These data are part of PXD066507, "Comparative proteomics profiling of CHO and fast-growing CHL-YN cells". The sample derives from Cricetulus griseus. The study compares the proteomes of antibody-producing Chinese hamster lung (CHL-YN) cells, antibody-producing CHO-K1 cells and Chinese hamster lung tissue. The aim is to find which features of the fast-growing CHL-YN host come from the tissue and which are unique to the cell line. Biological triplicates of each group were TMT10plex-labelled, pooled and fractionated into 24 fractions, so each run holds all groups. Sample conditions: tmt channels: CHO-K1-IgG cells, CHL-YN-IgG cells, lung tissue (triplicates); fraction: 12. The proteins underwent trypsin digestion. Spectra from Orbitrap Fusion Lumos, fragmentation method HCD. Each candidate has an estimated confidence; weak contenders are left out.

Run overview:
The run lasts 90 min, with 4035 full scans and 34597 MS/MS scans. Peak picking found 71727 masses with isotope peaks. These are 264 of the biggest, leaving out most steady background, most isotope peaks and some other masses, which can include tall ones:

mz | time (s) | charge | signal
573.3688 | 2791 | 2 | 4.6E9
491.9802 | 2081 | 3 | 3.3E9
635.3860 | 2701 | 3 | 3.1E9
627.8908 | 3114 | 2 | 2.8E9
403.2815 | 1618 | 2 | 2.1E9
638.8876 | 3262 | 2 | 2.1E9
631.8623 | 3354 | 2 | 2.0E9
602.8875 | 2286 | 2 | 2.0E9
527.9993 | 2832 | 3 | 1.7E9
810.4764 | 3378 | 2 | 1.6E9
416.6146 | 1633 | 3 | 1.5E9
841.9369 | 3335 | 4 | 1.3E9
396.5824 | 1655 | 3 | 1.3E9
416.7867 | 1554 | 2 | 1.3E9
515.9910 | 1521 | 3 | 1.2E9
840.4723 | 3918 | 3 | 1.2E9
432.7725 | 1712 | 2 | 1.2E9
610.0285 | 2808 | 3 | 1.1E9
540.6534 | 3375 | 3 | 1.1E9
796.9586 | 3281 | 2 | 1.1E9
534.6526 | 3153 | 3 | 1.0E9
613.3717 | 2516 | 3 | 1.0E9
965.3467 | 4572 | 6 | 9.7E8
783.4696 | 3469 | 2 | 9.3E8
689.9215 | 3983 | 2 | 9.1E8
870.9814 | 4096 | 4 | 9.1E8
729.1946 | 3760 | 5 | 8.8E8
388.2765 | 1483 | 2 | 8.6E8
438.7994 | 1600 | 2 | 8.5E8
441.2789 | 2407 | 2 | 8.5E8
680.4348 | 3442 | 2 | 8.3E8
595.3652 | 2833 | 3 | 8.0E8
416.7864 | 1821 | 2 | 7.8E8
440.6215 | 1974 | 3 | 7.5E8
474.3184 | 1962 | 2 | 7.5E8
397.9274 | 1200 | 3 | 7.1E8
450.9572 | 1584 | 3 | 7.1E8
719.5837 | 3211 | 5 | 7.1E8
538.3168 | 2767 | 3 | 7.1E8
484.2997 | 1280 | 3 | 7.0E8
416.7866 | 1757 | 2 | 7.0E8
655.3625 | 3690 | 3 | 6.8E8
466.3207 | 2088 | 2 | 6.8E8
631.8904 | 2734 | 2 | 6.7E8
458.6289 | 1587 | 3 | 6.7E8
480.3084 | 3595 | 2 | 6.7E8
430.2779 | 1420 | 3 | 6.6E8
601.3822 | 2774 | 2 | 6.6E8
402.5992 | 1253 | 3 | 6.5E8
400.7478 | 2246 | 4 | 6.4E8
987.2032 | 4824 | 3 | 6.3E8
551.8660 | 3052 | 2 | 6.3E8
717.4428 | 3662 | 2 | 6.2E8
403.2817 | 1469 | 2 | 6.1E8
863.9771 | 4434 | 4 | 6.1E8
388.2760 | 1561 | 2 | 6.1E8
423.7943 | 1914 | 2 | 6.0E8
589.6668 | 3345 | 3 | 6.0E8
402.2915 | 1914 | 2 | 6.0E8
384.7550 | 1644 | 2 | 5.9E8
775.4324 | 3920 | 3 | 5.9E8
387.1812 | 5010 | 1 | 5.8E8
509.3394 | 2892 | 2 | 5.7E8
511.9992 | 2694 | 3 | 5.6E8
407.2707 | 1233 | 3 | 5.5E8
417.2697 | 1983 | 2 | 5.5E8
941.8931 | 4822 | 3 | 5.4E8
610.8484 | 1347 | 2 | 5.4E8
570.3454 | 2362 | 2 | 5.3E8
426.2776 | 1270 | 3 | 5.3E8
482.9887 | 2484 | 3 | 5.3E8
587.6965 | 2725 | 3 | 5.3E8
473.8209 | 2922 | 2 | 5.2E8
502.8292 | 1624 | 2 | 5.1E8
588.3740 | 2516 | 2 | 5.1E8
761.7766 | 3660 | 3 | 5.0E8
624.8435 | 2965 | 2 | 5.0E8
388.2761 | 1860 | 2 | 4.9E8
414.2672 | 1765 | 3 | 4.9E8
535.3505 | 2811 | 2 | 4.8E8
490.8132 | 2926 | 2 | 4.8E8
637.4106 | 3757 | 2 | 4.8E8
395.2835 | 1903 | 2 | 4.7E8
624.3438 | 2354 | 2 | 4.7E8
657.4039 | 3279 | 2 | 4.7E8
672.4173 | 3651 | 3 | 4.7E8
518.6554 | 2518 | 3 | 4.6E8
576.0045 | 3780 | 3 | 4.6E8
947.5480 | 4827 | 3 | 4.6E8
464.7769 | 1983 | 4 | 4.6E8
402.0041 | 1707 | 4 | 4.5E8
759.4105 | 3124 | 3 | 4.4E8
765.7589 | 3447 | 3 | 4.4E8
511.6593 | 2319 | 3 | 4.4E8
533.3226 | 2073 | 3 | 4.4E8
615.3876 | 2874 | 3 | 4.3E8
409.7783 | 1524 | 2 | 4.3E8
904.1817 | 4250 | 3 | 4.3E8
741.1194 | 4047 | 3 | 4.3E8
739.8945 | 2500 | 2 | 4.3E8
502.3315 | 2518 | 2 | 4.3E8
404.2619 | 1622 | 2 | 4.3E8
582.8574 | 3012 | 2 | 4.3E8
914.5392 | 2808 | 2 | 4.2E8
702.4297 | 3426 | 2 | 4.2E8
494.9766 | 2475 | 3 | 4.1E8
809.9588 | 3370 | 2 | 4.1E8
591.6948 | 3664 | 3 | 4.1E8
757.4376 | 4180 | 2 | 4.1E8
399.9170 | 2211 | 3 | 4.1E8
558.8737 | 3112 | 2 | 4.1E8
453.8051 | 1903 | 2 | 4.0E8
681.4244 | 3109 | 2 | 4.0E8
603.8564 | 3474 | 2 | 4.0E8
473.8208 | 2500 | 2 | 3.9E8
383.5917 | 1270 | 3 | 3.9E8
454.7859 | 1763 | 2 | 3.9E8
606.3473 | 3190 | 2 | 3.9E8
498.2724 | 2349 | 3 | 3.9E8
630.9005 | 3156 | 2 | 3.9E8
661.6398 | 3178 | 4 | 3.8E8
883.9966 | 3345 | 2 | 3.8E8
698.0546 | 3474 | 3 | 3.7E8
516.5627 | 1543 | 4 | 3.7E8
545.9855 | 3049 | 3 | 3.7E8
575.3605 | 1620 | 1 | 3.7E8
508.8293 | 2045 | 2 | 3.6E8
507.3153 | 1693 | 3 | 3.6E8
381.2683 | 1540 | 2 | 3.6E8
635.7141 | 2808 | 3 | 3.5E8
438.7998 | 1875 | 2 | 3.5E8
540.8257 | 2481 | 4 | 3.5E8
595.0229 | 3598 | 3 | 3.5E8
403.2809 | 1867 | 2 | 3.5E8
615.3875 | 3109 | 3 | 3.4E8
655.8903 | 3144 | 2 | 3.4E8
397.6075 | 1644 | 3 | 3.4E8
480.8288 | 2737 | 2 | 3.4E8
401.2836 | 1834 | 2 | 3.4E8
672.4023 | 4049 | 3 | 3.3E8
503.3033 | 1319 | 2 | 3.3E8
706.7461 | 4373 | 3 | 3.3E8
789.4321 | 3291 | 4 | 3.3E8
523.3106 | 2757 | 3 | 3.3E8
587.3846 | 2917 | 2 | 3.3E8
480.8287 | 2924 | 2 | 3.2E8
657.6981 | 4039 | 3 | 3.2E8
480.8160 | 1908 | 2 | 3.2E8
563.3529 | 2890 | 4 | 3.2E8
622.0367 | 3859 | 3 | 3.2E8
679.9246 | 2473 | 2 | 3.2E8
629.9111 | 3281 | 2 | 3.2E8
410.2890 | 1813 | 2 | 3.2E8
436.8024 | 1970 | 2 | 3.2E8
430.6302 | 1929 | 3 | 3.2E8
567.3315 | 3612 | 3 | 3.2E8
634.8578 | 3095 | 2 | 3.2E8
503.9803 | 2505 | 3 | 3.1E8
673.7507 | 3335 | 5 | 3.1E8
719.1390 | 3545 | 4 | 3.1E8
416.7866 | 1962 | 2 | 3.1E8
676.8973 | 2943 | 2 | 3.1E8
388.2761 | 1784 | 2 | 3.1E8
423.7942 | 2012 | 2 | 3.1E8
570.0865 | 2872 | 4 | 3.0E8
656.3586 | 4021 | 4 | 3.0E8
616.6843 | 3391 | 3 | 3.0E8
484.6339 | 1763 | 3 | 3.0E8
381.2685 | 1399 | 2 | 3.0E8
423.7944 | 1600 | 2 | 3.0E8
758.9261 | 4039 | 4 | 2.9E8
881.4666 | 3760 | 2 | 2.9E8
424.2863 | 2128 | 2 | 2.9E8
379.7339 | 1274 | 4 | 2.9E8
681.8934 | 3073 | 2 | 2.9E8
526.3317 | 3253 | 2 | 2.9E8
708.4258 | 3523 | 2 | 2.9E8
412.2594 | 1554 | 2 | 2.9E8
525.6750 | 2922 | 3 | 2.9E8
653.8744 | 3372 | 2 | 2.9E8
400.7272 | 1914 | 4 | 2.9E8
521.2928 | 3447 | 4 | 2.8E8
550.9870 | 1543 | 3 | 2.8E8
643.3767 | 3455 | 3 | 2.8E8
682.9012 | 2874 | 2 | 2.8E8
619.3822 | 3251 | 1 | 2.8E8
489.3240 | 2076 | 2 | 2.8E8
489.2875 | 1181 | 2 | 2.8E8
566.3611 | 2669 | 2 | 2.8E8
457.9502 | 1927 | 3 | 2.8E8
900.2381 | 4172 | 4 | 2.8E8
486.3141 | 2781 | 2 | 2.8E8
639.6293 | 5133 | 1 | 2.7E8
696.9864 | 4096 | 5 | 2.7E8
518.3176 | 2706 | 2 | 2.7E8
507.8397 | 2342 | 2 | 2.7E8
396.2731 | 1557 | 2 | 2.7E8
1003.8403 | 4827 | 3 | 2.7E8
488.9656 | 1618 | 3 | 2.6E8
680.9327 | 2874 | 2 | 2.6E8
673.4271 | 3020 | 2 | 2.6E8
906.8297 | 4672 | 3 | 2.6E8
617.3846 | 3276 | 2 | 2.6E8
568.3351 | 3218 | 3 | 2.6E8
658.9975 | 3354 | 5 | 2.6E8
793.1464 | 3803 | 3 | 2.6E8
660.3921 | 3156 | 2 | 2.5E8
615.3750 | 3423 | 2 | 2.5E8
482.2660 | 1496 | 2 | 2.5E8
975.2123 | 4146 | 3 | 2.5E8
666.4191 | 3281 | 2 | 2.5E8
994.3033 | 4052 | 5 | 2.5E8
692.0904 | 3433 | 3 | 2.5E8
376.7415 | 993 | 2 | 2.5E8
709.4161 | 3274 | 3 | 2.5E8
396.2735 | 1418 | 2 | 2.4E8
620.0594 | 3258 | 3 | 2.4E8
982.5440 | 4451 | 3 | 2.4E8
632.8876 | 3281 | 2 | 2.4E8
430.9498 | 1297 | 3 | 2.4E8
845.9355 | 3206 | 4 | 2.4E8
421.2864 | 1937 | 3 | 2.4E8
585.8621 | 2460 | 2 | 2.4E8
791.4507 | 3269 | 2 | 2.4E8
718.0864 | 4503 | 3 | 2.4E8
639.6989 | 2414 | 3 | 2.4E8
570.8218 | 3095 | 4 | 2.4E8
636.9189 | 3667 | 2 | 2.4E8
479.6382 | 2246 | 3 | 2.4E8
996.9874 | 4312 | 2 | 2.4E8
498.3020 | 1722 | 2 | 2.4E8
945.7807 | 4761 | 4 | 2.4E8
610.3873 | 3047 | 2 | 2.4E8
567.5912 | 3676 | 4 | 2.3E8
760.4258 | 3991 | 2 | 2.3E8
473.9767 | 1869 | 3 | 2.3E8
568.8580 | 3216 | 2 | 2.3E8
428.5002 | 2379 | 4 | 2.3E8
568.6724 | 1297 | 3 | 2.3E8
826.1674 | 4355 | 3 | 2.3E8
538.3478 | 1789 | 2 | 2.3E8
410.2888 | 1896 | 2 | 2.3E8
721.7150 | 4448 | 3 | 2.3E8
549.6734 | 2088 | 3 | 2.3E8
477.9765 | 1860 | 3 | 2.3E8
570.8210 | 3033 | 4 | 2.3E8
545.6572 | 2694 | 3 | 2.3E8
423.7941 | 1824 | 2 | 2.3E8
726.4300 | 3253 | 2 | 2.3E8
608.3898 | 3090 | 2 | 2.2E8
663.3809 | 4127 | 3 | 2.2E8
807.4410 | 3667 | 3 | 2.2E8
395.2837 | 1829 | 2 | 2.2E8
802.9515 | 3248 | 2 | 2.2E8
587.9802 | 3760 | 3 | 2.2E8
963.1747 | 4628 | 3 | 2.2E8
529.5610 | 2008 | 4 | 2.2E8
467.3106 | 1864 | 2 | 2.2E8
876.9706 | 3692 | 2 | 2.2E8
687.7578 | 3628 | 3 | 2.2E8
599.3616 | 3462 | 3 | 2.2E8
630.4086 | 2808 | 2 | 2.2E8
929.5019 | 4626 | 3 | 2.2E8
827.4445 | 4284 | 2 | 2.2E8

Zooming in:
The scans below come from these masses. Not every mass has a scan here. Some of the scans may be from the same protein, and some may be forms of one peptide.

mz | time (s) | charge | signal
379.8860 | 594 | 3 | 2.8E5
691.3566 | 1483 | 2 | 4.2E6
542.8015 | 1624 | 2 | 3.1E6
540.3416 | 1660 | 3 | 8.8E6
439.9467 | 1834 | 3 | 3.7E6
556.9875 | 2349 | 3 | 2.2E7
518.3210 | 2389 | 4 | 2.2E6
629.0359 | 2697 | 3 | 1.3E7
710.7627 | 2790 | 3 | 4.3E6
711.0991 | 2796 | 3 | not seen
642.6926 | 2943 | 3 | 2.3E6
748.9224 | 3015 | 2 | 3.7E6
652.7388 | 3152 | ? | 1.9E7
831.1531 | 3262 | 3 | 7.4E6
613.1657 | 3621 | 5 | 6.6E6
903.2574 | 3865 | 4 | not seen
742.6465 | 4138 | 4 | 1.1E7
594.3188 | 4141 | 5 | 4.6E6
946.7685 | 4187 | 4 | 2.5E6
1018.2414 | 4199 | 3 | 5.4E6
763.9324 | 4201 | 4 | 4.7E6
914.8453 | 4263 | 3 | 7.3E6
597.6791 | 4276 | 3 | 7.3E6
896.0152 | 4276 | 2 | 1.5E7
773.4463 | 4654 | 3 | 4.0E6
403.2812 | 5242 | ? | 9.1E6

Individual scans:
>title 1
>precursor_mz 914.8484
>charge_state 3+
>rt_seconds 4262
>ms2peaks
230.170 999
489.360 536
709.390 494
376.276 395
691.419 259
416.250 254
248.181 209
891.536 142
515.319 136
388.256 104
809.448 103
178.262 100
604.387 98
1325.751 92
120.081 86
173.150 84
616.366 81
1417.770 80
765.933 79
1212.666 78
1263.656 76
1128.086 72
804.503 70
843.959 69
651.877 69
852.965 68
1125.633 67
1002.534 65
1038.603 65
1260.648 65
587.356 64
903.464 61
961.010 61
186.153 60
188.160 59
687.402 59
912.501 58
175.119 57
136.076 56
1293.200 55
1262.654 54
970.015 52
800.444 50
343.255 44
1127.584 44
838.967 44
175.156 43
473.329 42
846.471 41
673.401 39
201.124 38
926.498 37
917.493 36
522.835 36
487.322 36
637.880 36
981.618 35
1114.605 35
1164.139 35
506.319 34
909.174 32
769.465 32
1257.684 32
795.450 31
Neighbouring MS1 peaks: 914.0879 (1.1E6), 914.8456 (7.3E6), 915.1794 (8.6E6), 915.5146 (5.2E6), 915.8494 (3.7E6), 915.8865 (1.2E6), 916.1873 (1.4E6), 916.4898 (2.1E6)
Sequence: (tmt)-WVTAK(tmt)EEDLSSFSISDLK(tmt) - 99%
Interpreted peaks: y1 +K(tmt) = 376.276 | y2 +L = 489.360 | y3 +D = 604.387 | y4 +S = 691.419 | y5 +I = 804.503 | y6 +S = 891.536 | y7 +F = 1038.603 | y8 +S = 1125.633 | y9 +S = 1212.666 | y10 +L = 1325.751 | y16++ = 1114.605 | y17++ +V = 1164.139 | b1 +(tmt)-W = 416.250 | b2 +V = 515.319 | b3 +T = 616.366 | b4 +A = 687.402 | b5++ +K(tmt) = 522.835 | b6++ +E = 587.356 | b7++ +E = 651.877 | b8 +D = 1417.770 | b8++ = 709.390 | b9++ +L = 765.933 | b10++ +S = 809.448 | b11++ +S = 852.965 | b12++ +F = 926.498 | b13++ +S = 970.015 | b16++ +ISD = 1127.584 | b10-H2O++ = 800.444 | b11-H2O++ = 843.959 | b12-H2O++ = 917.493 | b13-H2O++ = 961.010 | a1 = 388.256 | a2 = 487.322 | p-NH3+++ = 909.174 | int VT = 201.124 | immonium F = 120.081 | cleaved tag = 230.170 | b16++ iso1 = 1128.086

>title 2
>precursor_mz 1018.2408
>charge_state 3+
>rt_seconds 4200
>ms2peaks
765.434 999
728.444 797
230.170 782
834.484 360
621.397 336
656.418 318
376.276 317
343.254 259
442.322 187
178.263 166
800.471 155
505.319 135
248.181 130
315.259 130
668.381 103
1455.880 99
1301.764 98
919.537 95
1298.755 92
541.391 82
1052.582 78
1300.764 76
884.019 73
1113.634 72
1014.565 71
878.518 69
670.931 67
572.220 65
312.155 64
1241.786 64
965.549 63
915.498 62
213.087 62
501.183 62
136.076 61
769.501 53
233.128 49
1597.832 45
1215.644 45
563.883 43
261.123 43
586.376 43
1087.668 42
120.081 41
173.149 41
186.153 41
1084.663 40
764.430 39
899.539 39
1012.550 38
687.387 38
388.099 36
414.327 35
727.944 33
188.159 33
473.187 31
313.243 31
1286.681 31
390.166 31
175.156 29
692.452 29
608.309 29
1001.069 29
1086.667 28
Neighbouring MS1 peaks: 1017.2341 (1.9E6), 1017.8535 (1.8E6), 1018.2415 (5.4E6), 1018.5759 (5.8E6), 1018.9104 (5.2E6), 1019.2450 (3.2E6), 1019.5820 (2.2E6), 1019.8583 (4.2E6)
Sequence: (tmt)-LVVDLK(tmt)DVDPDVAYSSIPYEK(tmt) - 99%
Interpreted peaks: y1 +K(tmt) = 376.276 | y2 +E = 505.319 | y3 +Y = 668.381 | y4 +P = 765.434 | y5 +I = 878.518 | y6 +S = 965.549 | y7 +S = 1052.582 | y8 +Y = 1215.644 | y9 +A = 1286.681 | y12 +PDV = 1597.832 | b1 +(tmt)-L = 343.254 | b2 +V = 442.322 | b3 +V = 541.391 | b4 +D = 656.418 | b5 +L = 769.501 | b6++ +K(tmt) = 563.883 | b7 +D = 1241.786 | b7++ = 621.397 | b8++ +V = 670.931 | b9 +D = 1455.880 | b9++ = 728.444 | b11++ +PD = 834.484 | b12++ +V = 884.019 | b13++ +A = 919.537 | b14++ +Y = 1001.069 | a1 = 315.259 | a2 = 414.327 | int DP = 213.087 | int PY-CO = 233.128 | int PY = 261.123 | int VDP = 312.155 | int PYE = 390.166 | int DLK(tmt) = 586.376 | int K(tmt)DVD = 687.387 | immonium Y = 136.076 | cleaved tag = 230.170

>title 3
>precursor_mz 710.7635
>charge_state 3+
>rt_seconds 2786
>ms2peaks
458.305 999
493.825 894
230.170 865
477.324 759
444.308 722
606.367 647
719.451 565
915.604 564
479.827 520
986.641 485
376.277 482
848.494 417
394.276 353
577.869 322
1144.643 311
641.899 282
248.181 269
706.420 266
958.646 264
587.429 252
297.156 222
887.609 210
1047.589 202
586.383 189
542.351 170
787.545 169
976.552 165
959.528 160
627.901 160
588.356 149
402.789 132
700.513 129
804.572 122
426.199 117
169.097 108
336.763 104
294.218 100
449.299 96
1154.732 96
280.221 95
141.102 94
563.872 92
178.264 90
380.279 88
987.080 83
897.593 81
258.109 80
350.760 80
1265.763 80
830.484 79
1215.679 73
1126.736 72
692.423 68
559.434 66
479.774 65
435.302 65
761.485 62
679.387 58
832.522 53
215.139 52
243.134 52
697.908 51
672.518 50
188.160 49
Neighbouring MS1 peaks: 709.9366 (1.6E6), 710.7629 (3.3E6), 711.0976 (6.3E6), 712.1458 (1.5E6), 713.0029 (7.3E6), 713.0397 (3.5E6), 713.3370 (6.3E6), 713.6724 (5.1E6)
Sequence: (tmt)-K(tmt)LSQAPAQELETK(tmt) - 99%
Interpreted peaks: y1 +K(tmt) = 376.277 | y2 +T = 477.324 | y3 +E = 606.367 | y4 +L = 719.451 | y5 +E = 848.494 | y6 +Q = 976.552 | y7 +A = 1047.589 | y8 +P = 1144.643 | y9 +A = 1215.679 | b1 +(tmt)-K(tmt) = 587.429 | b1++ = 294.218 | b2 +L = 700.513 | b2++ = 350.760 | b3 +S = 787.545 | b3++ = 394.276 | b4 +Q = 915.604 | b4++ = 458.305 | b5 +A = 986.641 | b5++ = 493.825 | b6++ +P = 542.351 | b7 +A = 1154.732 | b7++ = 577.869 | b8++ +Q = 641.899 | b9++ +E = 706.420 | y3-H2O = 588.356 | y5-H2O = 830.484 | y6-NH3 = 959.528 | y6-H2O++ = 479.774 | b4-H2O = 897.593 | b4-H2O++ = 449.299 | b8-NH3 = 1265.763 | b9-NH3++ = 697.908 | a1 = 559.434 | a2 = 672.518 | a4 = 887.609 | a5 = 958.646 | a7 = 1126.736 | int AP-CO = 141.102 | int AP = 169.097 | int EL-CO = 215.139 | int EL = 243.134 | int QE = 258.109 | int QAP = 297.156 | int PAQE = 426.199 | cleaved tag = 230.170

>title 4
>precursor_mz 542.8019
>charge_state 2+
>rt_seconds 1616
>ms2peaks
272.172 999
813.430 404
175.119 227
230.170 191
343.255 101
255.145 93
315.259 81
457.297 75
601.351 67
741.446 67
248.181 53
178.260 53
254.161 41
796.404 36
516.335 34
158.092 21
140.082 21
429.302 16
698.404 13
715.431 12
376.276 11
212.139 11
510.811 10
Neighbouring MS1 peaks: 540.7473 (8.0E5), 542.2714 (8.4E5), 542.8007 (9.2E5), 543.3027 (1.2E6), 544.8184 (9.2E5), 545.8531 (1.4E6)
Sequence: (tmt)-INSGPDPR - 99%
Interpreted peaks: y1 +R = 175.119 | y2 +P = 272.172 | b1 +(tmt)-I = 343.255 | b2 +N = 457.297 | b4 +SG = 601.351 | b5 +P = 698.404 | b6 +D = 813.430 | y1-NH3 = 158.092 | y2-H2O = 254.161 | y2-NH3 = 255.145 | b6-NH3 = 796.404 | a1 = 315.259 | a2 = 429.302 | a3 = 516.335 | cleaved tag = 230.170

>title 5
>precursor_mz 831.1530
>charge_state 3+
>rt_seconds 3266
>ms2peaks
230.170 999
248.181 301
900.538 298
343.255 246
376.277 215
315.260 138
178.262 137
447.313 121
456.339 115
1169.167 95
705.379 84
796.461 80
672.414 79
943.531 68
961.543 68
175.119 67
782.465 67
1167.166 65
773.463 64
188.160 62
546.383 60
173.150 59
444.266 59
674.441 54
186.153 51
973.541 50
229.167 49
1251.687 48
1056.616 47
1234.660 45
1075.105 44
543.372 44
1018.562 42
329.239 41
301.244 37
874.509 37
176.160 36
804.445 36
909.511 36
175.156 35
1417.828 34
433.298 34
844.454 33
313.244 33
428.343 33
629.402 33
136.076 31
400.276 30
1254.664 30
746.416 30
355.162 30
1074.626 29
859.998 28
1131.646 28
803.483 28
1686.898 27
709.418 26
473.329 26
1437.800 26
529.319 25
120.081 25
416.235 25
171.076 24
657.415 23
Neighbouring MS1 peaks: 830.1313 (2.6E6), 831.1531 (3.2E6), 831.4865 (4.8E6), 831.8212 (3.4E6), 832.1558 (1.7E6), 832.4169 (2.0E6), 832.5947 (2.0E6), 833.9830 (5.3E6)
Sequence: (tmt)-LISETTSIC(cam)K(tmt)PEQVAK(tmt) - 99%
Interpreted peaks: y1 +K(tmt) = 376.277 | y2 +A = 447.313 | y3 +V = 546.383 | y4 +Q = 674.441 | y5 +E = 803.483 | y6 +P = 900.538 | y7++ +K(tmt) = 629.402 | y8 +C(cam) = 1417.828 | y8++ = 709.418 | y11++ +TSI = 859.998 | y14++ +SET = 1018.562 | y15++ +I = 1075.105 | b1 +(tmt)-L = 343.255 | b2 +I = 456.339 | b3 +S = 543.372 | b4 +E = 672.414 | b5 +T = 773.463 | b6 +T = 874.509 | b7 +S = 961.543 | b8 +I = 1074.626 | b9 +C(cam) = 1234.660 | b10++ +K(tmt) = 796.461 | b12++ +PE = 909.511 | b13++ +Q = 973.541 | y4-NH3 = 657.415 | b7-H2O = 943.531 | b8-H2O = 1056.616 | a1 = 315.260 | a2 = 428.343 | int PEQ = 355.162 | cleaved tag = 230.170

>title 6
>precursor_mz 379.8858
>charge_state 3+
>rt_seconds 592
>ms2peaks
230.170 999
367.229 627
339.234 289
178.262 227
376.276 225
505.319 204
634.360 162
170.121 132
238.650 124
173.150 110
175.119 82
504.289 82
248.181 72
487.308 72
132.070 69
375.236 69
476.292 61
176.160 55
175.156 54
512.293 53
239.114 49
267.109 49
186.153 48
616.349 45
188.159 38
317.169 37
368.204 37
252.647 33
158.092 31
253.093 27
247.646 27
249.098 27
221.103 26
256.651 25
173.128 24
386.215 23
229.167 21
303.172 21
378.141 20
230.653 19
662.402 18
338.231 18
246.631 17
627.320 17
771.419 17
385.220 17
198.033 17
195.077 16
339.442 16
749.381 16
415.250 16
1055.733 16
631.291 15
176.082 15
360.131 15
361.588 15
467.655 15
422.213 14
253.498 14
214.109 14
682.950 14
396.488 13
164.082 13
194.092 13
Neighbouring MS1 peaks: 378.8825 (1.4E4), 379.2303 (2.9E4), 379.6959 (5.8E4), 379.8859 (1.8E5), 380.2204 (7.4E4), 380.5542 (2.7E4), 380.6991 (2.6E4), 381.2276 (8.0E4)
Sequence: unidentified

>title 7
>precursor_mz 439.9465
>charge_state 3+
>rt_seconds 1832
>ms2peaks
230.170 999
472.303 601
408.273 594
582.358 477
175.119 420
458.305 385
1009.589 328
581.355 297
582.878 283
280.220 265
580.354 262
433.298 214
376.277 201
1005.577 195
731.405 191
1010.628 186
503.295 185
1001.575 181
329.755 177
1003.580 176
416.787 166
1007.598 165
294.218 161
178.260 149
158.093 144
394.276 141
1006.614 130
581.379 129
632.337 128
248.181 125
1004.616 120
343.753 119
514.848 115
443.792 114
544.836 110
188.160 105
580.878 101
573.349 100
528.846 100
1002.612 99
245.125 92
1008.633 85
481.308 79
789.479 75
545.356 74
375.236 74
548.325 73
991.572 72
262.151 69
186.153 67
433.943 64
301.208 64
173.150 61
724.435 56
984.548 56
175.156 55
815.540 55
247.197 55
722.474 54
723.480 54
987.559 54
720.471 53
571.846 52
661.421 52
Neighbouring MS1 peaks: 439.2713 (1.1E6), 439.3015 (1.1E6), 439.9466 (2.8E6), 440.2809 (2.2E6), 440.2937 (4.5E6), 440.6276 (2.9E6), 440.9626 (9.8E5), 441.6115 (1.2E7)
Sequence: (tmt)-K(tmt)VEQLSR - 99%
Interpreted peaks: y1 +R = 175.119 | y2 +S = 262.151 | y3 +L = 375.236 | y4 +Q = 503.295 | y5 +E = 632.337 | y6 +V = 731.405 | b1++ +(tmt)-K(tmt) = 294.218 | b2++ +V = 343.753 | b3 +E = 815.540 | b3++ = 408.273 | b4++ +Q = 472.303 | b5++ +L = 528.846 | y1-NH3 = 158.093 | y2-NH3 = 245.125 | p-H2O+++ = 433.943 | cleaved tag = 230.170

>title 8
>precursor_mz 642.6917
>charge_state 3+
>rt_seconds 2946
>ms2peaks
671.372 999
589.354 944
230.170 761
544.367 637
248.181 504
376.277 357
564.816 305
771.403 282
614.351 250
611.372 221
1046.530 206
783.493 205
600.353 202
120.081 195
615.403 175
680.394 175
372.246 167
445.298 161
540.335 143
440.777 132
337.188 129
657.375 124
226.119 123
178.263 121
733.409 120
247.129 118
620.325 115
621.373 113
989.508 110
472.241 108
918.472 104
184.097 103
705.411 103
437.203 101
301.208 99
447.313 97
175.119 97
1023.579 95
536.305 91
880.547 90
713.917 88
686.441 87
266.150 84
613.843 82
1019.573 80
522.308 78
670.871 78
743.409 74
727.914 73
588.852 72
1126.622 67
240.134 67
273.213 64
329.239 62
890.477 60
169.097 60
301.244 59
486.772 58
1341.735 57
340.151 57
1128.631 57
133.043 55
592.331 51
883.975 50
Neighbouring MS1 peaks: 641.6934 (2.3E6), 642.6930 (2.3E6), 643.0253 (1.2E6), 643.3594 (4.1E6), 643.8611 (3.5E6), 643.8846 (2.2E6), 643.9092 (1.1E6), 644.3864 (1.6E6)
Sequence: (tmt)-AAPAAC(cam)FAGPPAAPAK(tmt) - 99%
Interpreted peaks: y1 +K(tmt) = 376.277 | y2 +A = 447.313 | y3 +P = 544.367 | y4 +A = 615.403 | y5 +A = 686.441 | y6 +P = 783.493 | y7 +P = 880.547 | y7++ = 440.777 | b1 +(tmt)-A = 301.208 | b2 +A = 372.246 | b4 +PA = 540.335 | b5 +A = 611.372 | b6 +C(cam) = 771.403 | b7 +F = 918.472 | b8 +A = 989.508 | b9 +G = 1046.530 | a1 = 273.213 | a6 = 743.409 | a7 = 890.477 | int AGP = 226.119 | int APA = 240.134 | int PPA = 266.150 | int PPAA = 337.188 | immonium F = 120.081 | immonium C(cam) = 133.043 | cleaved tag = 230.170

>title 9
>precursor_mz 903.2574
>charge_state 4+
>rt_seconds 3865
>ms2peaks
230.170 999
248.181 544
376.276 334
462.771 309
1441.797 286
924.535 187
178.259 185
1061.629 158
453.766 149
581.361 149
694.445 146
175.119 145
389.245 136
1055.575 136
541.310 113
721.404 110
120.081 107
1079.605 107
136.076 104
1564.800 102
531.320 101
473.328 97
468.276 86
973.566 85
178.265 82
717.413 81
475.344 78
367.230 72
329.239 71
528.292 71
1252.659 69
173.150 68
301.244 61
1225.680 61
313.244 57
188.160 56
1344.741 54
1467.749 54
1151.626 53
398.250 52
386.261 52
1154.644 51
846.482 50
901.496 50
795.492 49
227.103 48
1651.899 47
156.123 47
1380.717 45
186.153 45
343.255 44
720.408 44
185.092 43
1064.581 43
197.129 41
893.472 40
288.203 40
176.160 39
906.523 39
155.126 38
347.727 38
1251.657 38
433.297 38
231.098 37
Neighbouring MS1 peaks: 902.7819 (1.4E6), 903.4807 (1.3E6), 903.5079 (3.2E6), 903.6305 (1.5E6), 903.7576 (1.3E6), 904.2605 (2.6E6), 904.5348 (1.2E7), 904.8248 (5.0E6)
Sequence: (tmt)-HTLITEMVALNPDFK(tmt)PPADYK(tmt)PPATR - 99%
Interpreted peaks: y1 +R = 175.119 | y5 = 541.310 | y7 +YK(tmt) = 1061.629 | y7++ = 531.320 | y10 +PAD = 1344.741 | y11 +P = 1441.797 | y11++ = 721.404 | y13++ +FK(tmt) = 973.566 | y15++ +PD = 1079.605 | b1 +(tmt)-H = 367.230 | b2 +T = 468.276 | b3 +L = 581.361 | b4 +I = 694.445 | b4++ = 347.727 | b5 +T = 795.492 | b5++ = 398.250 | b6 +E = 924.535 | b6++ = 462.771 | b7 +M = 1055.575 | b7++ = 528.292 | b8 +V = 1154.644 | b9 +A = 1225.680 | b5-H2O++ = 389.245 | b6-H2O = 906.523 | b6-H2O++ = 453.766 | int TE = 231.098 | int PDFK(tmt) = 717.413 | int PPADYK(tmt) = 901.496 | immonium F = 120.081 | immonium Y = 136.076 | cleaved tag = 230.170

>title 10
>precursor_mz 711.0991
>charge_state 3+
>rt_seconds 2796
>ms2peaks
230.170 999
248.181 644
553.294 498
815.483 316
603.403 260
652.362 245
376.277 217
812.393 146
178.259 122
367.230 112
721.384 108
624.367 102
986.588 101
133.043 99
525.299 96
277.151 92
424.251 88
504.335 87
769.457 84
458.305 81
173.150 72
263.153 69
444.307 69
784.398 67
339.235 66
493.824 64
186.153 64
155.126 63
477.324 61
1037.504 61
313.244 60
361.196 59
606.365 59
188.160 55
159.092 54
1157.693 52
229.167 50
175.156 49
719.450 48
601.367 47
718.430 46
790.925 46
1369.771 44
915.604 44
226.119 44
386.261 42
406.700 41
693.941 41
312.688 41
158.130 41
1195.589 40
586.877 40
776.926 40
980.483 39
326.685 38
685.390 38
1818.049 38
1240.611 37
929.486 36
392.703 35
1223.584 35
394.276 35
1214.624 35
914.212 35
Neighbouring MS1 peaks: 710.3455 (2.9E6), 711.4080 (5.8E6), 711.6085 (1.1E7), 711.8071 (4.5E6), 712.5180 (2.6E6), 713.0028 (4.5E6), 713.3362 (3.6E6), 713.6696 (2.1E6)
Sequence: (tmt)-K(tmt)LSQAPAQELETK(tmt) as its M+1 isotope - 90%
Interpreted peaks: y1 +K(tmt) = 376.277 | y2 +T = 477.324 | y3 +E = 606.365 | y4 +L = 719.450 | b3++ +(tmt)-K(tmt)LS = 394.276 | b4 +Q = 915.604 | b4++ = 458.305 | b5++ +A = 493.824 | cleaved tag = 230.170

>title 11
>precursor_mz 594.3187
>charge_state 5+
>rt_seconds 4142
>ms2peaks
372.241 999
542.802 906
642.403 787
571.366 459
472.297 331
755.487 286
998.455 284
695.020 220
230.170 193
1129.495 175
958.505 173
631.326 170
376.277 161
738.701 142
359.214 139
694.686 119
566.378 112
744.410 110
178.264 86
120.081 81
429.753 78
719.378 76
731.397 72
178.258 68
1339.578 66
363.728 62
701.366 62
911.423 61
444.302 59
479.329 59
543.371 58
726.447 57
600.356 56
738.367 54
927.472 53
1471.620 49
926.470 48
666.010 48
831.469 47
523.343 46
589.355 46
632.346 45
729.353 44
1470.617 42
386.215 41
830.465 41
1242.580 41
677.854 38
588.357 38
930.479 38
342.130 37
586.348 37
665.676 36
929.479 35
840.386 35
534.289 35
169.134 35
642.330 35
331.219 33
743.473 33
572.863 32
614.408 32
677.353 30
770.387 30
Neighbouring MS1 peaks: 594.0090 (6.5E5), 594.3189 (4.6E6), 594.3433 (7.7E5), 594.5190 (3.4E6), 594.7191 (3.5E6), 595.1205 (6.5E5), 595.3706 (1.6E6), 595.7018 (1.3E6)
Sequence: (tmt)-ELVALMSAIRDGEGPDPEDPNRK(tmt) - 99%
Interpreted peaks: y1 +K(tmt) = 376.277 | y4 +PNR = 743.473 | y4++ = 372.241 | y5++ +D = 429.753 | y7++ +PE = 542.802 | y10++ +GPD = 677.353 | y12++ +GE = 770.387 | y16+++ = 665.676 | y17+++ +S = 694.686 | y18+++ +M = 738.367 | b1 +(tmt)-E = 359.214 | b2 +L = 472.297 | b3 +V = 571.366 | b4 +A = 642.403 | b5 +L = 755.487 | y4-NH3 = 726.447 | y4-NH3++ = 363.728 | y7-NH3++ = 534.289 | a1 = 331.219 | a2 = 444.302 | a3 = 543.371 | a4 = 614.408 | int DPE = 342.130 | cleaved tag = 230.170 | y16+++ iso1 = 666.010 | y10++ iso1 = 677.854 | y17+++ iso1 = 695.020

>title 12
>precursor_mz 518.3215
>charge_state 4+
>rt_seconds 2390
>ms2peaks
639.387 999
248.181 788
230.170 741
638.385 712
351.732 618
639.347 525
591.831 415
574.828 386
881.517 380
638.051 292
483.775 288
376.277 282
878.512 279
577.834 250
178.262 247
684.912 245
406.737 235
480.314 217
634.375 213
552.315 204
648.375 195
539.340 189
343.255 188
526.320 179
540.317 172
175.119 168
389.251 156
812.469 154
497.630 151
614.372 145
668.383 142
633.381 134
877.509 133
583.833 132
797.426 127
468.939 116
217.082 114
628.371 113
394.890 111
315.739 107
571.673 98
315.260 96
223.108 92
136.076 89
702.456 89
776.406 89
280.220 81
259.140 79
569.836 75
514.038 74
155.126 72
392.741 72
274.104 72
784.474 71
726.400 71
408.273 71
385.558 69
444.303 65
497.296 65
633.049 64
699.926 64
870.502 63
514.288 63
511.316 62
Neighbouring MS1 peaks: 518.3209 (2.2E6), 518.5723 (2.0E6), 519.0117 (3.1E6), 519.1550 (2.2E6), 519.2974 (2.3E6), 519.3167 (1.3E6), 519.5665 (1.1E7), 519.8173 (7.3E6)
Sequence: (tmt)-K(tmt)DITK(tmt)EEYK(tmt) - 99%
Interpreted peaks: y1 +K(tmt) = 376.277 | y2 +Y = 539.340 | y3 +E = 668.383 | y4 +E = 797.426 | y6++ +TK(tmt) = 628.371 | y7++ +I = 684.912 | b2 +(tmt)-K(tmt)D = 702.456 | b2++ = 351.732 | b3++ +I = 408.273 | b7+++ = 511.316 | immonium Y = 136.076 | cleaved tag = 230.170

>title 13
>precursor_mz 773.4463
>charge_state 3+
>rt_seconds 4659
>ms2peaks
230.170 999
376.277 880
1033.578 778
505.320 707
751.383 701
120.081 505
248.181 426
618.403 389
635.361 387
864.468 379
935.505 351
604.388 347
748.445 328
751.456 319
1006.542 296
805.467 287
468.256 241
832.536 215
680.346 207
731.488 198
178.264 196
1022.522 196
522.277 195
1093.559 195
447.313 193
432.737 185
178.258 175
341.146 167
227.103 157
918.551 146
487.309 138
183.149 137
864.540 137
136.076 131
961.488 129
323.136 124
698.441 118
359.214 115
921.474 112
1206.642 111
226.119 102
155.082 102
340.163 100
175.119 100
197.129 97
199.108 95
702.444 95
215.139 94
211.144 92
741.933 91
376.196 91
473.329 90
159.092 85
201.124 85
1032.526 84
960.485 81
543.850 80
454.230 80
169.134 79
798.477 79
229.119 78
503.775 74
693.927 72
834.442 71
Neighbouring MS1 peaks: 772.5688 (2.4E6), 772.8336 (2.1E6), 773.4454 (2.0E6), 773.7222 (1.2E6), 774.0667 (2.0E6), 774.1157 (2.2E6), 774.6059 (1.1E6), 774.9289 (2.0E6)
Sequence: (tmt)-EYLIGLDPENLTLLEK(tmt) - 99%
Interpreted peaks: y1 +K(tmt) = 376.277 | y2 +E = 505.320 | y3 +L = 618.403 | y4 +L = 731.488 | y5 +T = 832.536 | b1 +(tmt)-E = 359.214 | b2 +Y = 522.277 | b3 +L = 635.361 | b4 +I = 748.445 | b5 +G = 805.467 | b6 +L = 918.551 | b7 +D = 1033.578 | y2-H2O = 487.309 | int PEN-H2O = 323.136 | int PEN = 341.146 | int PENL = 454.230 | immonium Y = 136.076 | cleaved tag = 230.170

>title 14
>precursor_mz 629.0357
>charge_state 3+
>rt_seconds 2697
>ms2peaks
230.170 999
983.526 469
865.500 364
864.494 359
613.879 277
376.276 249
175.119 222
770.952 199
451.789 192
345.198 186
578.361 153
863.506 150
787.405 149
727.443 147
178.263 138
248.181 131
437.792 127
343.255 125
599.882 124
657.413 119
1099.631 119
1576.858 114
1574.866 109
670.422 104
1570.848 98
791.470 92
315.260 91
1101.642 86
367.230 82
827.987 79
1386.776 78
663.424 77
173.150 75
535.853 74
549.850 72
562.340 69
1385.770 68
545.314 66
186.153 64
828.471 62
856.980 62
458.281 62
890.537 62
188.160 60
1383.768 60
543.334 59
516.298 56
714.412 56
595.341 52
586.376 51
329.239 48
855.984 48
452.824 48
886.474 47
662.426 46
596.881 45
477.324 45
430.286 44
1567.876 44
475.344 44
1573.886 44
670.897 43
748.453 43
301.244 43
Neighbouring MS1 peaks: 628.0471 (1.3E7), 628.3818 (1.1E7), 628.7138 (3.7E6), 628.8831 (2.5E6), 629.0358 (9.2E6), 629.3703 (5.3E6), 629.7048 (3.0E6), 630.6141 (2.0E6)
Sequence: (tmt)-DLSK(tmt)PVGALNQER - 99%
Interpreted peaks: y1 +R = 175.119 | y7 = 787.405 | y8 +V = 886.474 | y9 +P = 983.526 | y10++ +K(tmt) = 670.897 | y11++ +S = 714.412 | y12++ +L = 770.952 | b1 +(tmt)-D = 345.198 | b2 +L = 458.281 | b3 +S = 545.314 | b4++ +K(tmt) = 451.789 | b6++ +PV = 549.850 | b7++ +G = 578.361 | b8++ +A = 613.879 | b9++ +L = 670.422 | b10++ +N = 727.443 | b11++ +Q = 791.470 | a2 = 430.286 | cleaved tag = 230.170

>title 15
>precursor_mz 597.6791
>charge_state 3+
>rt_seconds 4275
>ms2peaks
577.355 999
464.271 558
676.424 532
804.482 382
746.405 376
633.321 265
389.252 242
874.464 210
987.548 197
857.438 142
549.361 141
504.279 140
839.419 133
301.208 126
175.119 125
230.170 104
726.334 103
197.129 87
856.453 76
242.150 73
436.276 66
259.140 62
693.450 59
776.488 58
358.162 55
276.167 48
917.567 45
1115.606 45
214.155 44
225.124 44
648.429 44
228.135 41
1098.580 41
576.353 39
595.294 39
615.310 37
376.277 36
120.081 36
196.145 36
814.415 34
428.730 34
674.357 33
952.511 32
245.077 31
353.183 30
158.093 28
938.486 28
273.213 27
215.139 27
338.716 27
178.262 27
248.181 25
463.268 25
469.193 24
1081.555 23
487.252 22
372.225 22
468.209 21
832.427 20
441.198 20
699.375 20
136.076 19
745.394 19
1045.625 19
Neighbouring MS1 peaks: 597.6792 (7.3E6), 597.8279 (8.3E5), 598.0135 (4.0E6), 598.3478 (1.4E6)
Sequence: (tmt)-AYIVQLQIEDLTR - 99%
Interpreted peaks: y1 +R = 175.119 | y2 +T = 276.167 | y3 +L = 389.252 | y4 +D = 504.279 | y5 +E = 633.321 | y6 +I = 746.405 | y7 +Q = 874.464 | y8 +L = 987.548 | y9 +Q = 1115.606 | b1 +(tmt)-A = 301.208 | b2 +Y = 464.271 | b3 +I = 577.355 | b4 +V = 676.424 | b5 +Q = 804.482 | b6 +L = 917.567 | b7 +Q = 1045.625 | y1-NH3 = 158.093 | y2-NH3 = 259.140 | y3-NH3 = 372.225 | y4-NH3 = 487.252 | y5-H2O = 615.310 | y7-H2O = 856.453 | y7-NH3 = 857.438 | y7-H2O++ = 428.730 | y9-NH3 = 1098.580 | a1 = 273.213 | a2 = 436.276 | a3 = 549.361 | a4 = 648.429 | a5 = 776.488 | int LT-H2O = 197.129 | int QL-CO = 214.155 | int LT = 215.139 | int VQ = 228.135 | int QL = 242.150 | int ED = 245.077 | int IED = 358.162 | immonium Y = 136.076 | cleaved tag = 230.170

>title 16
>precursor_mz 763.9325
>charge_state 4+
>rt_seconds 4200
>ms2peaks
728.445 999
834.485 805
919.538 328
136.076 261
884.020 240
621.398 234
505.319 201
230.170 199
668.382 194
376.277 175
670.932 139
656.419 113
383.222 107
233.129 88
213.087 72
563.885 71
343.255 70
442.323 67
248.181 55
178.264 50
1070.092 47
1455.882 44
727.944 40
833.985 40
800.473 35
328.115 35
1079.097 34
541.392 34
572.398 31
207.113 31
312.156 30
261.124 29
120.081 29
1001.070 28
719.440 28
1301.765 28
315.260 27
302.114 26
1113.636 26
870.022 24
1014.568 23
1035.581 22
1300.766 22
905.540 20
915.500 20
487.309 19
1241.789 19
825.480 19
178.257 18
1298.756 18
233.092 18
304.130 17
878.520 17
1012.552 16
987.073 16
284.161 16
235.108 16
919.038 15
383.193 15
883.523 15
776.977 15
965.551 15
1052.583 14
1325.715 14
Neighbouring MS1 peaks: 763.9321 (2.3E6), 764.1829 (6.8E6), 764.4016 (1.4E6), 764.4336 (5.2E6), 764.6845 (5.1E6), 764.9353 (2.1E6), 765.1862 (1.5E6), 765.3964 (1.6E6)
The same neutral mass as scan 2, in a different charge state and at about the same time. Shared peaks include scan 2's b13++, b14++, y1, y2, y3, y5, y6 and y7.
Sequence: (tmt)-LVVDLK(tmt)DVDPDVAYSSIPYEK(tmt) - 99%
Interpreted peaks: y1 +K(tmt) = 376.277 | y2 +E = 505.319 | y3 +Y = 668.382 | y4++ +P = 383.222 | y5 +I = 878.520 | y6 +S = 965.551 | y7 +S = 1052.583 | b1 +(tmt)-L = 343.255 | b2 +V = 442.323 | b3 +V = 541.392 | b4 +D = 656.419 | b6++ +LK(tmt) = 563.885 | b7 +D = 1241.789 | b7++ = 621.398 | b8++ +V = 670.932 | b9 +D = 1455.882 | b9++ = 728.445 | b10++ +P = 776.977 | b11++ +D = 834.485 | b12++ +V = 884.020 | b13++ +A = 919.538 | b14++ +Y = 1001.070 | y2-H2O = 487.309 | b9-H2O++ = 719.440 | b11-H2O++ = 825.480 | b15-H2O++ = 1035.581 | b16-H2O++ = 1079.097 | a1 = 315.260 | int AY-CO = 207.113 | int DP = 213.087 | int PY-CO = 233.129 | int AY = 235.108 | int PY = 261.124 | int VDP = 312.156 | int DPD = 328.115 | int PDVA = 383.193 | immonium Y = 136.076 | cleaved tag = 230.170

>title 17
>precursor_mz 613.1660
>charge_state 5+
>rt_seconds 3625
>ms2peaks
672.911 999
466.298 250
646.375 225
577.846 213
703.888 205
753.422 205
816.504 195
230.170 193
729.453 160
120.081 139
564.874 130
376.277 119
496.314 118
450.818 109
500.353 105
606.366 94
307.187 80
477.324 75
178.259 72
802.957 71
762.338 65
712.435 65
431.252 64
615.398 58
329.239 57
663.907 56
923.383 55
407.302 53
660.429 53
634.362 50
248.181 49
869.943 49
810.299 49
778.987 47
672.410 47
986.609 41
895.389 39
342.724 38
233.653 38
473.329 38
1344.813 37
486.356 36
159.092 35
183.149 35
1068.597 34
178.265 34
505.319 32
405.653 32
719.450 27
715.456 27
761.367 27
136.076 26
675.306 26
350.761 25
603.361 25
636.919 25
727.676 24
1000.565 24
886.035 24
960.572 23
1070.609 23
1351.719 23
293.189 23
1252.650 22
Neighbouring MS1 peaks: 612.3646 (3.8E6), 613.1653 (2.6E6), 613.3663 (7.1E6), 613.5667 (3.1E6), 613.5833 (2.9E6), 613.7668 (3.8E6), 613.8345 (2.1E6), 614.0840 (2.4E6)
Sequence: (tmt)-K(tmt)LISVETDIVVDHYK(tmt)EEK(tmt) - 99%
Interpreted peaks: y1 +K(tmt) = 376.277 | y2 +E = 505.319 | y3 +E = 634.362 | y4++ +K(tmt) = 496.314 | y5++ +Y = 577.846 | y6++ +H = 646.375 | y6+++ = 431.252 | y7++ +D = 703.888 | y8++ +V = 753.422 | y9++ +V = 802.957 | b2++ +(tmt)-K(tmt)L = 350.761 | b3++ +I = 407.302 | b4++ +S = 450.818 | b5++ +V = 500.353 | b6++ +E = 564.874 | b7++ +T = 615.398 | b8 +D = 1344.813 | b8++ = 672.911 | b9++ +I = 729.453 | b10++ +V = 778.987 | b12++ +VD = 886.035 | b8-H2O++ = 663.907 | immonium Y = 136.076 | cleaved tag = 230.170

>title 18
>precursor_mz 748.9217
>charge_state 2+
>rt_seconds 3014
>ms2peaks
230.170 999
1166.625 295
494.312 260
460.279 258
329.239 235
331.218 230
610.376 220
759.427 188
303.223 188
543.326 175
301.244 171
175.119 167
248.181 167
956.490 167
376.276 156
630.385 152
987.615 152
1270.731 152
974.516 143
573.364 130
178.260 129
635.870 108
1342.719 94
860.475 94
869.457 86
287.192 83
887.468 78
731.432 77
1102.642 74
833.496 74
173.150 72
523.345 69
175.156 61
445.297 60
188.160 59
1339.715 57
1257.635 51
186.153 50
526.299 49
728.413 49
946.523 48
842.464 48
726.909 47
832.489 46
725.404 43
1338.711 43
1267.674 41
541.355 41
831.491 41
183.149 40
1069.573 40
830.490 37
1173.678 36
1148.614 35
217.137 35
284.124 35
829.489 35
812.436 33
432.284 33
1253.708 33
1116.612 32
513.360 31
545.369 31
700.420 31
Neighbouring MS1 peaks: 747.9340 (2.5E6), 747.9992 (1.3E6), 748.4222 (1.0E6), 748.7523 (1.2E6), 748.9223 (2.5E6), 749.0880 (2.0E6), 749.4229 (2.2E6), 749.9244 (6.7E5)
Sequence: (tmt)-TPLSGSDSFK(tmt) - 99%
Interpreted peaks: y1 +K(tmt) = 376.276 | y2 +F = 523.345 | y3 +S = 610.376 | y4 +D = 725.404 | y5 +S = 812.436 | y6 +G = 869.457 | y7 +S = 956.490 | y8 +L = 1069.573 | y9 +P = 1166.625 | b1 +(tmt)-T = 331.218 | b3 +PL = 541.355 | b7 = 887.468 | y9-H2O = 1148.614 | a1 = 303.223 | a3 = 513.360 | cleaved tag = 230.170
Looks chimeric with: (tmt)-VMLGETNPADSK(tmt)PGTIR (3+), giving y1 = 175.119 | b2 = 460.279 | y5 = 543.326 | b3 = 573.364 | b4 = 630.385 | b5 = 759.427 | b6 = 860.475 | b7 = 974.516 | y7 = 987.615 | y8 = 1102.642 | y9 = 1173.678 | b10 = 1257.635 | y10 = 1270.731

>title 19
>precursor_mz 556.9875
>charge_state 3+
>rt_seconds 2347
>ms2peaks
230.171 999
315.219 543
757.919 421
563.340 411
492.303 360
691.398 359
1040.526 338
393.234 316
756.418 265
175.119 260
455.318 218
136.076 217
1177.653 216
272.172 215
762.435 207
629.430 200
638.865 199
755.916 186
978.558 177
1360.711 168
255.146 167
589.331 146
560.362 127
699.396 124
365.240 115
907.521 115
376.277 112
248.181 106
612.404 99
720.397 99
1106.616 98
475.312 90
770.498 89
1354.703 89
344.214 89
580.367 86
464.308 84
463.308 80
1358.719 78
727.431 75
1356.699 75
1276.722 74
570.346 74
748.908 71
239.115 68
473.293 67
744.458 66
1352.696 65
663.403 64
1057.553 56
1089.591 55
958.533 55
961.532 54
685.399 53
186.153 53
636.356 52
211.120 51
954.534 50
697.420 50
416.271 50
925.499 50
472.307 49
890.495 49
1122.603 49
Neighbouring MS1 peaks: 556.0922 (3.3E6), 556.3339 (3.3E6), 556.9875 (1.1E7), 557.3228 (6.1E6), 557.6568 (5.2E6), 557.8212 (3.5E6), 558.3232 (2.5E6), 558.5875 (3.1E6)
Sequence: (tmt)-YVAQAYDK(tmt)PR - 99%
Interpreted peaks: y1 +R = 175.119 | y2 +P = 272.172 | y3 +K(tmt) = 629.430 | y3++ = 315.219 | y4 +D = 744.458 | y5 +Y = 907.521 | y6 +A = 978.558 | y7 +Q = 1106.616 | y8 +A = 1177.653 | y8++ = 589.331 | y9 +V = 1276.722 | y9++ = 638.865 | b1 +(tmt)-Y = 393.234 | b2 +V = 492.303 | b3 +A = 563.340 | b4 +Q = 691.398 | b5 +A = 762.435 | b6 +Y = 925.499 | b7 +D = 1040.526 | b8++ +K(tmt) = 699.396 | y2-NH3 = 255.146 | y3-NH3 = 612.404 | y4-NH3 = 727.431 | y5-NH3 = 890.495 | y6-NH3 = 961.532 | y7-NH3 = 1089.591 | a1 = 365.240 | a2 = 464.308 | a4 = 663.403 | int K(tmt)P = 455.318 | int DK(tmt) = 473.293 | int DK(tmt)P = 570.346 | int YDK(tmt) = 636.356 | immonium Y = 136.076 | cleaved tag = 230.171

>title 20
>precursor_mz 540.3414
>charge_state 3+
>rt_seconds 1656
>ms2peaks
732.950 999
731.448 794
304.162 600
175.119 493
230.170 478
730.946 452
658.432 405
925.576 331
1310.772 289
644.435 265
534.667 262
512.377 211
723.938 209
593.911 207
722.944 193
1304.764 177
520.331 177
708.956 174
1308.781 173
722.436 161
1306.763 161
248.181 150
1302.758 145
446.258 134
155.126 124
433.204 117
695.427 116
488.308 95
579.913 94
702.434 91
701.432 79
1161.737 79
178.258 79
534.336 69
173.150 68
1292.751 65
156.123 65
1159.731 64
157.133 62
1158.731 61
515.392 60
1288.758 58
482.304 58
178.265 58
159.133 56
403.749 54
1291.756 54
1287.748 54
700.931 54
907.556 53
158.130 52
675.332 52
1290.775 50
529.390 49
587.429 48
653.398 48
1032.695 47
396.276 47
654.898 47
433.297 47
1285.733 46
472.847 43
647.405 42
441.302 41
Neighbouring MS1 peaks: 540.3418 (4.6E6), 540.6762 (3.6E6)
Sequence: (tmt)-K(tmt)K(tmt)LEEER - 80%; (tmt)-K(tmt)K(tmt)IEEER - 15%
The sequence fits with Ile and with Leu.
Interpreted peaks under the best match: y1 +R = 175.119 | y2 +E = 304.162 | y3 +E = 433.204 | y5 +LE = 675.332 | b1 +(tmt)-K(tmt) = 587.429 | b2++ +K(tmt) = 472.847 | b3++ +L = 529.390 | b4++ +E = 593.911 | b5++ +E = 658.432 | p-H2O+++ = 534.336 | p-NH3+++ = 534.667 | cleaved tag = 230.170

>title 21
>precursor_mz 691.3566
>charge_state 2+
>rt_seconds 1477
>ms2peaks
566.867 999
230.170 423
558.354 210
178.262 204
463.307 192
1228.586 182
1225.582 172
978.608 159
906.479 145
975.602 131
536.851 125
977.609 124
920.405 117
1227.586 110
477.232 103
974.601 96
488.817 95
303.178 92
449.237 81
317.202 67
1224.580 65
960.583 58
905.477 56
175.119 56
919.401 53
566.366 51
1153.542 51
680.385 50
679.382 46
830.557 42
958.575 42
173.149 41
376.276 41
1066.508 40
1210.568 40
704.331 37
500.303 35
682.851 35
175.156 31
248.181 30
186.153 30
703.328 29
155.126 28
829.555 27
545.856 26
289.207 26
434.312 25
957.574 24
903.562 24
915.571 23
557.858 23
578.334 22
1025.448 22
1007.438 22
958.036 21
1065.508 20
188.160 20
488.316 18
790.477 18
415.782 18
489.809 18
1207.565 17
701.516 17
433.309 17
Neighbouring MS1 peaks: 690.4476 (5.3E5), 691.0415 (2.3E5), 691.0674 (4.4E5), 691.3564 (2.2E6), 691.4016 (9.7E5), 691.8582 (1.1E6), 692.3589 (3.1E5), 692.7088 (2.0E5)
Sequence: (tmt)-SC(cam)PETDSK(tmt) - 90%
Interpreted peaks: y1 +K(tmt) = 376.276 | y2 +S = 463.307 | y3 +D = 578.334 | y4 +T = 679.382 | y6 +PE = 905.477 | y7 +C(cam) = 1065.508 | b1 +(tmt)-S = 317.202 | b2 +C(cam) = 477.232 | b4 +PE = 703.328 | b6 +TD = 919.401 | a1 = 289.207 | a2 = 449.237 | cleaved tag = 230.170

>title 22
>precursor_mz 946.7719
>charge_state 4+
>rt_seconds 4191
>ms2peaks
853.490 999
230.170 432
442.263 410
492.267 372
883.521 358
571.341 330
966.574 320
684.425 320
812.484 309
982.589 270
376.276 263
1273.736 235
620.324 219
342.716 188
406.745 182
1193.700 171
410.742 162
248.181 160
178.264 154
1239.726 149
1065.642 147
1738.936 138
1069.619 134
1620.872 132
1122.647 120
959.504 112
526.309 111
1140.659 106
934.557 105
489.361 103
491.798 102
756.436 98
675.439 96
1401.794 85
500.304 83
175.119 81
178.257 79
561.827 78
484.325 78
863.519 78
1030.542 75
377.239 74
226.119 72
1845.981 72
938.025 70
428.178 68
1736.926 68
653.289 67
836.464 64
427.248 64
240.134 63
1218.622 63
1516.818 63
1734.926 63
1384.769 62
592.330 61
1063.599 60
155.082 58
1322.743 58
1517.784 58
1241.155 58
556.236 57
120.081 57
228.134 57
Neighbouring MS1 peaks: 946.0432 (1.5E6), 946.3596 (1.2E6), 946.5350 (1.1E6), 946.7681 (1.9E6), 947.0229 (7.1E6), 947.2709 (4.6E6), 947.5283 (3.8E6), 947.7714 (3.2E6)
Sequence: (tmt)-AQAALQAVSAVQSGNLSLPGAPSNEGAVLPGQSPVLR - 99%
Interpreted peaks: y1 +R = 175.119 | y4 +PVL = 484.325 | y7 +GQS = 756.436 | y8 +P = 853.490 | y8++ = 427.248 | y9 +L = 966.574 | y10 +V = 1065.642 | y12 +GA = 1193.700 | y13 +E = 1322.743 | y16 +PSN = 1620.872 | y19 +PGA = 1845.981 | b3 +(tmt)-AQA = 500.304 | b4 +A = 571.341 | b5 +L = 684.425 | b6 +Q = 812.484 | b7 +A = 883.521 | b8 +V = 982.589 | b9 +S = 1069.619 | b10 +A = 1140.659 | b11 +V = 1239.726 | y8-NH3 = 836.464 | b10-H2O = 1122.647 | int PG = 155.082 | int PGA = 226.119 | int VQ = 228.134 | int PSNE = 428.178 | int PSNEGA = 556.236 | cleaved tag = 230.170

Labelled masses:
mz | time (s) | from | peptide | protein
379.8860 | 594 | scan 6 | unassigned | -
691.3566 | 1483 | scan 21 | (tmt)-SC(cam)PETDSK(tmt) | Peroxisomal carnitine O-octanoyltransferase (A0A061IKE6)
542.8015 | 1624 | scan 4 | (tmt)-INSGPDPR | Protein SCAF11-like protein (A0A061IFK5)
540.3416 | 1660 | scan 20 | (tmt)-K(tmt)K(tmt)LEEER (I or L uncertain) | Sf1
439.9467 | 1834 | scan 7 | (tmt)-K(tmt)VEQLSR | CCAAT/enhancer-binding protein (A0A8C2LE83)
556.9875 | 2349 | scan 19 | (tmt)-YVAQAYDK(tmt)PR | histone acetyltransferase (A0A061HXP4)
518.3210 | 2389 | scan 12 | (tmt)-K(tmt)DITK(tmt)EEYK(tmt) | Protein SCAF11-like protein (A0A061IFK5)
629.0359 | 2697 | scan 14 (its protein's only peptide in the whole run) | (tmt)-DLSK(tmt)PVGALNQER | Nsmaf (rests on one peptide)
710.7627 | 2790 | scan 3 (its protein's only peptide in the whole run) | (tmt)-K(tmt)LSQAPAQELETK(tmt) | Slc29a2 (rests on one peptide)
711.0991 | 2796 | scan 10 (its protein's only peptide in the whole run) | (tmt)-K(tmt)LSQAPAQELETK(tmt) as its M+1 isotope | Slc29a2 (rests on one peptide)
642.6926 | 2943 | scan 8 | (tmt)-AAPAAC(cam)FAGPPAAPAK(tmt) | CCAAT/enhancer-binding protein (A0A8C2LE83)
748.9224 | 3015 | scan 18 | (tmt)-TPLSGSDSFK(tmt) | Protein SCAF11-like protein (A0A061IFK5)
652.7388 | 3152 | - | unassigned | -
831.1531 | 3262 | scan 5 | (tmt)-LISETTSIC(cam)K(tmt)PEQVAK(tmt) | Kdsr
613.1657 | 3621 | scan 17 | (tmt)-K(tmt)LISVETDIVVDHYK(tmt)EEK(tmt) | histone acetyltransferase (A0A061HXP4)
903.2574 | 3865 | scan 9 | (tmt)-HTLITEMVALNPDFK(tmt)PPADYK(tmt)PPATR | Sf1
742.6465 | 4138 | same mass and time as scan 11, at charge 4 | (tmt)-ELVALMSAIRDGEGPDPEDPNRK(tmt) | Lta4h
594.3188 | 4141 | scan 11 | (tmt)-ELVALMSAIRDGEGPDPEDPNRK(tmt) | Lta4h
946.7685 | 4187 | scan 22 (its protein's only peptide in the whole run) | (tmt)-AQAALQAVSAVQSGNLSLPGAPSNEGAVLPGQSPVLR | Polypyrimidine tract-binding protein 3 (A0A061ILG7) (rests on one peptide)
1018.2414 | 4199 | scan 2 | (tmt)-LVVDLK(tmt)DVDPDVAYSSIPYEK(tmt) | Lta4h
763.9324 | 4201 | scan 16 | (tmt)-LVVDLK(tmt)DVDPDVAYSSIPYEK(tmt) | Lta4h
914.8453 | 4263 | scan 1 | (tmt)-WVTAK(tmt)EEDLSSFSISDLK(tmt) | Lta4h
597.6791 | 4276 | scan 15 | (tmt)-AYIVQLQIEDLTR | Sf1
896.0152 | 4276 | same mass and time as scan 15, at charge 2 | (tmt)-AYIVQLQIEDLTR | Sf1
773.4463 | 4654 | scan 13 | (tmt)-EYLIGLDPENLTLLEK(tmt) | Peroxisomal carnitine O-octanoyltransferase (A0A061IKE6)
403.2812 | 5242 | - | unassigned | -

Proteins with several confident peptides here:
- Scans 1, 2, 11 and 16: 3 peptides of Leukotriene A(4) hydrolase (Lta4h, A0A3L7IHY9). These scans cover residues 166-188, 366-386 and 476-493 of its 611 residues.
- Scans 4, 12 and 18: 3 peptides of Protein SCAF11-like protein (H671_2g5574, A0A061IFK5). These scans cover residues 1277-1284, 1349-1358 and 1660-1668 of its 1725 residues.
- Scans 7 and 8: 2 peptides of CCAAT/enhancer-binding protein (A0A8C2LE83). These scans cover residues 200-215 and 271-277 of its 300 residues.
- Scans 9, 15 and 20: 3 peptides of Splicing factor 1 (Sf1, A0A9J7FMT2). These scans cover residues 51-63 and 103-135 of its 611 residues.
- Scans 13 and 21: 2 peptides of Peroxisomal carnitine O-octanoyltransferase (H671_1g3423, A0A061IKE6). These scans cover residues 445-460 and 775-782 of its 804 residues.
- Scans 17 and 19: 2 peptides of histone acetyltransferase (H671_7g18510, A0A061HXP4). These scans cover residues 2028-2037 and 2257-2274 of its 2415 residues.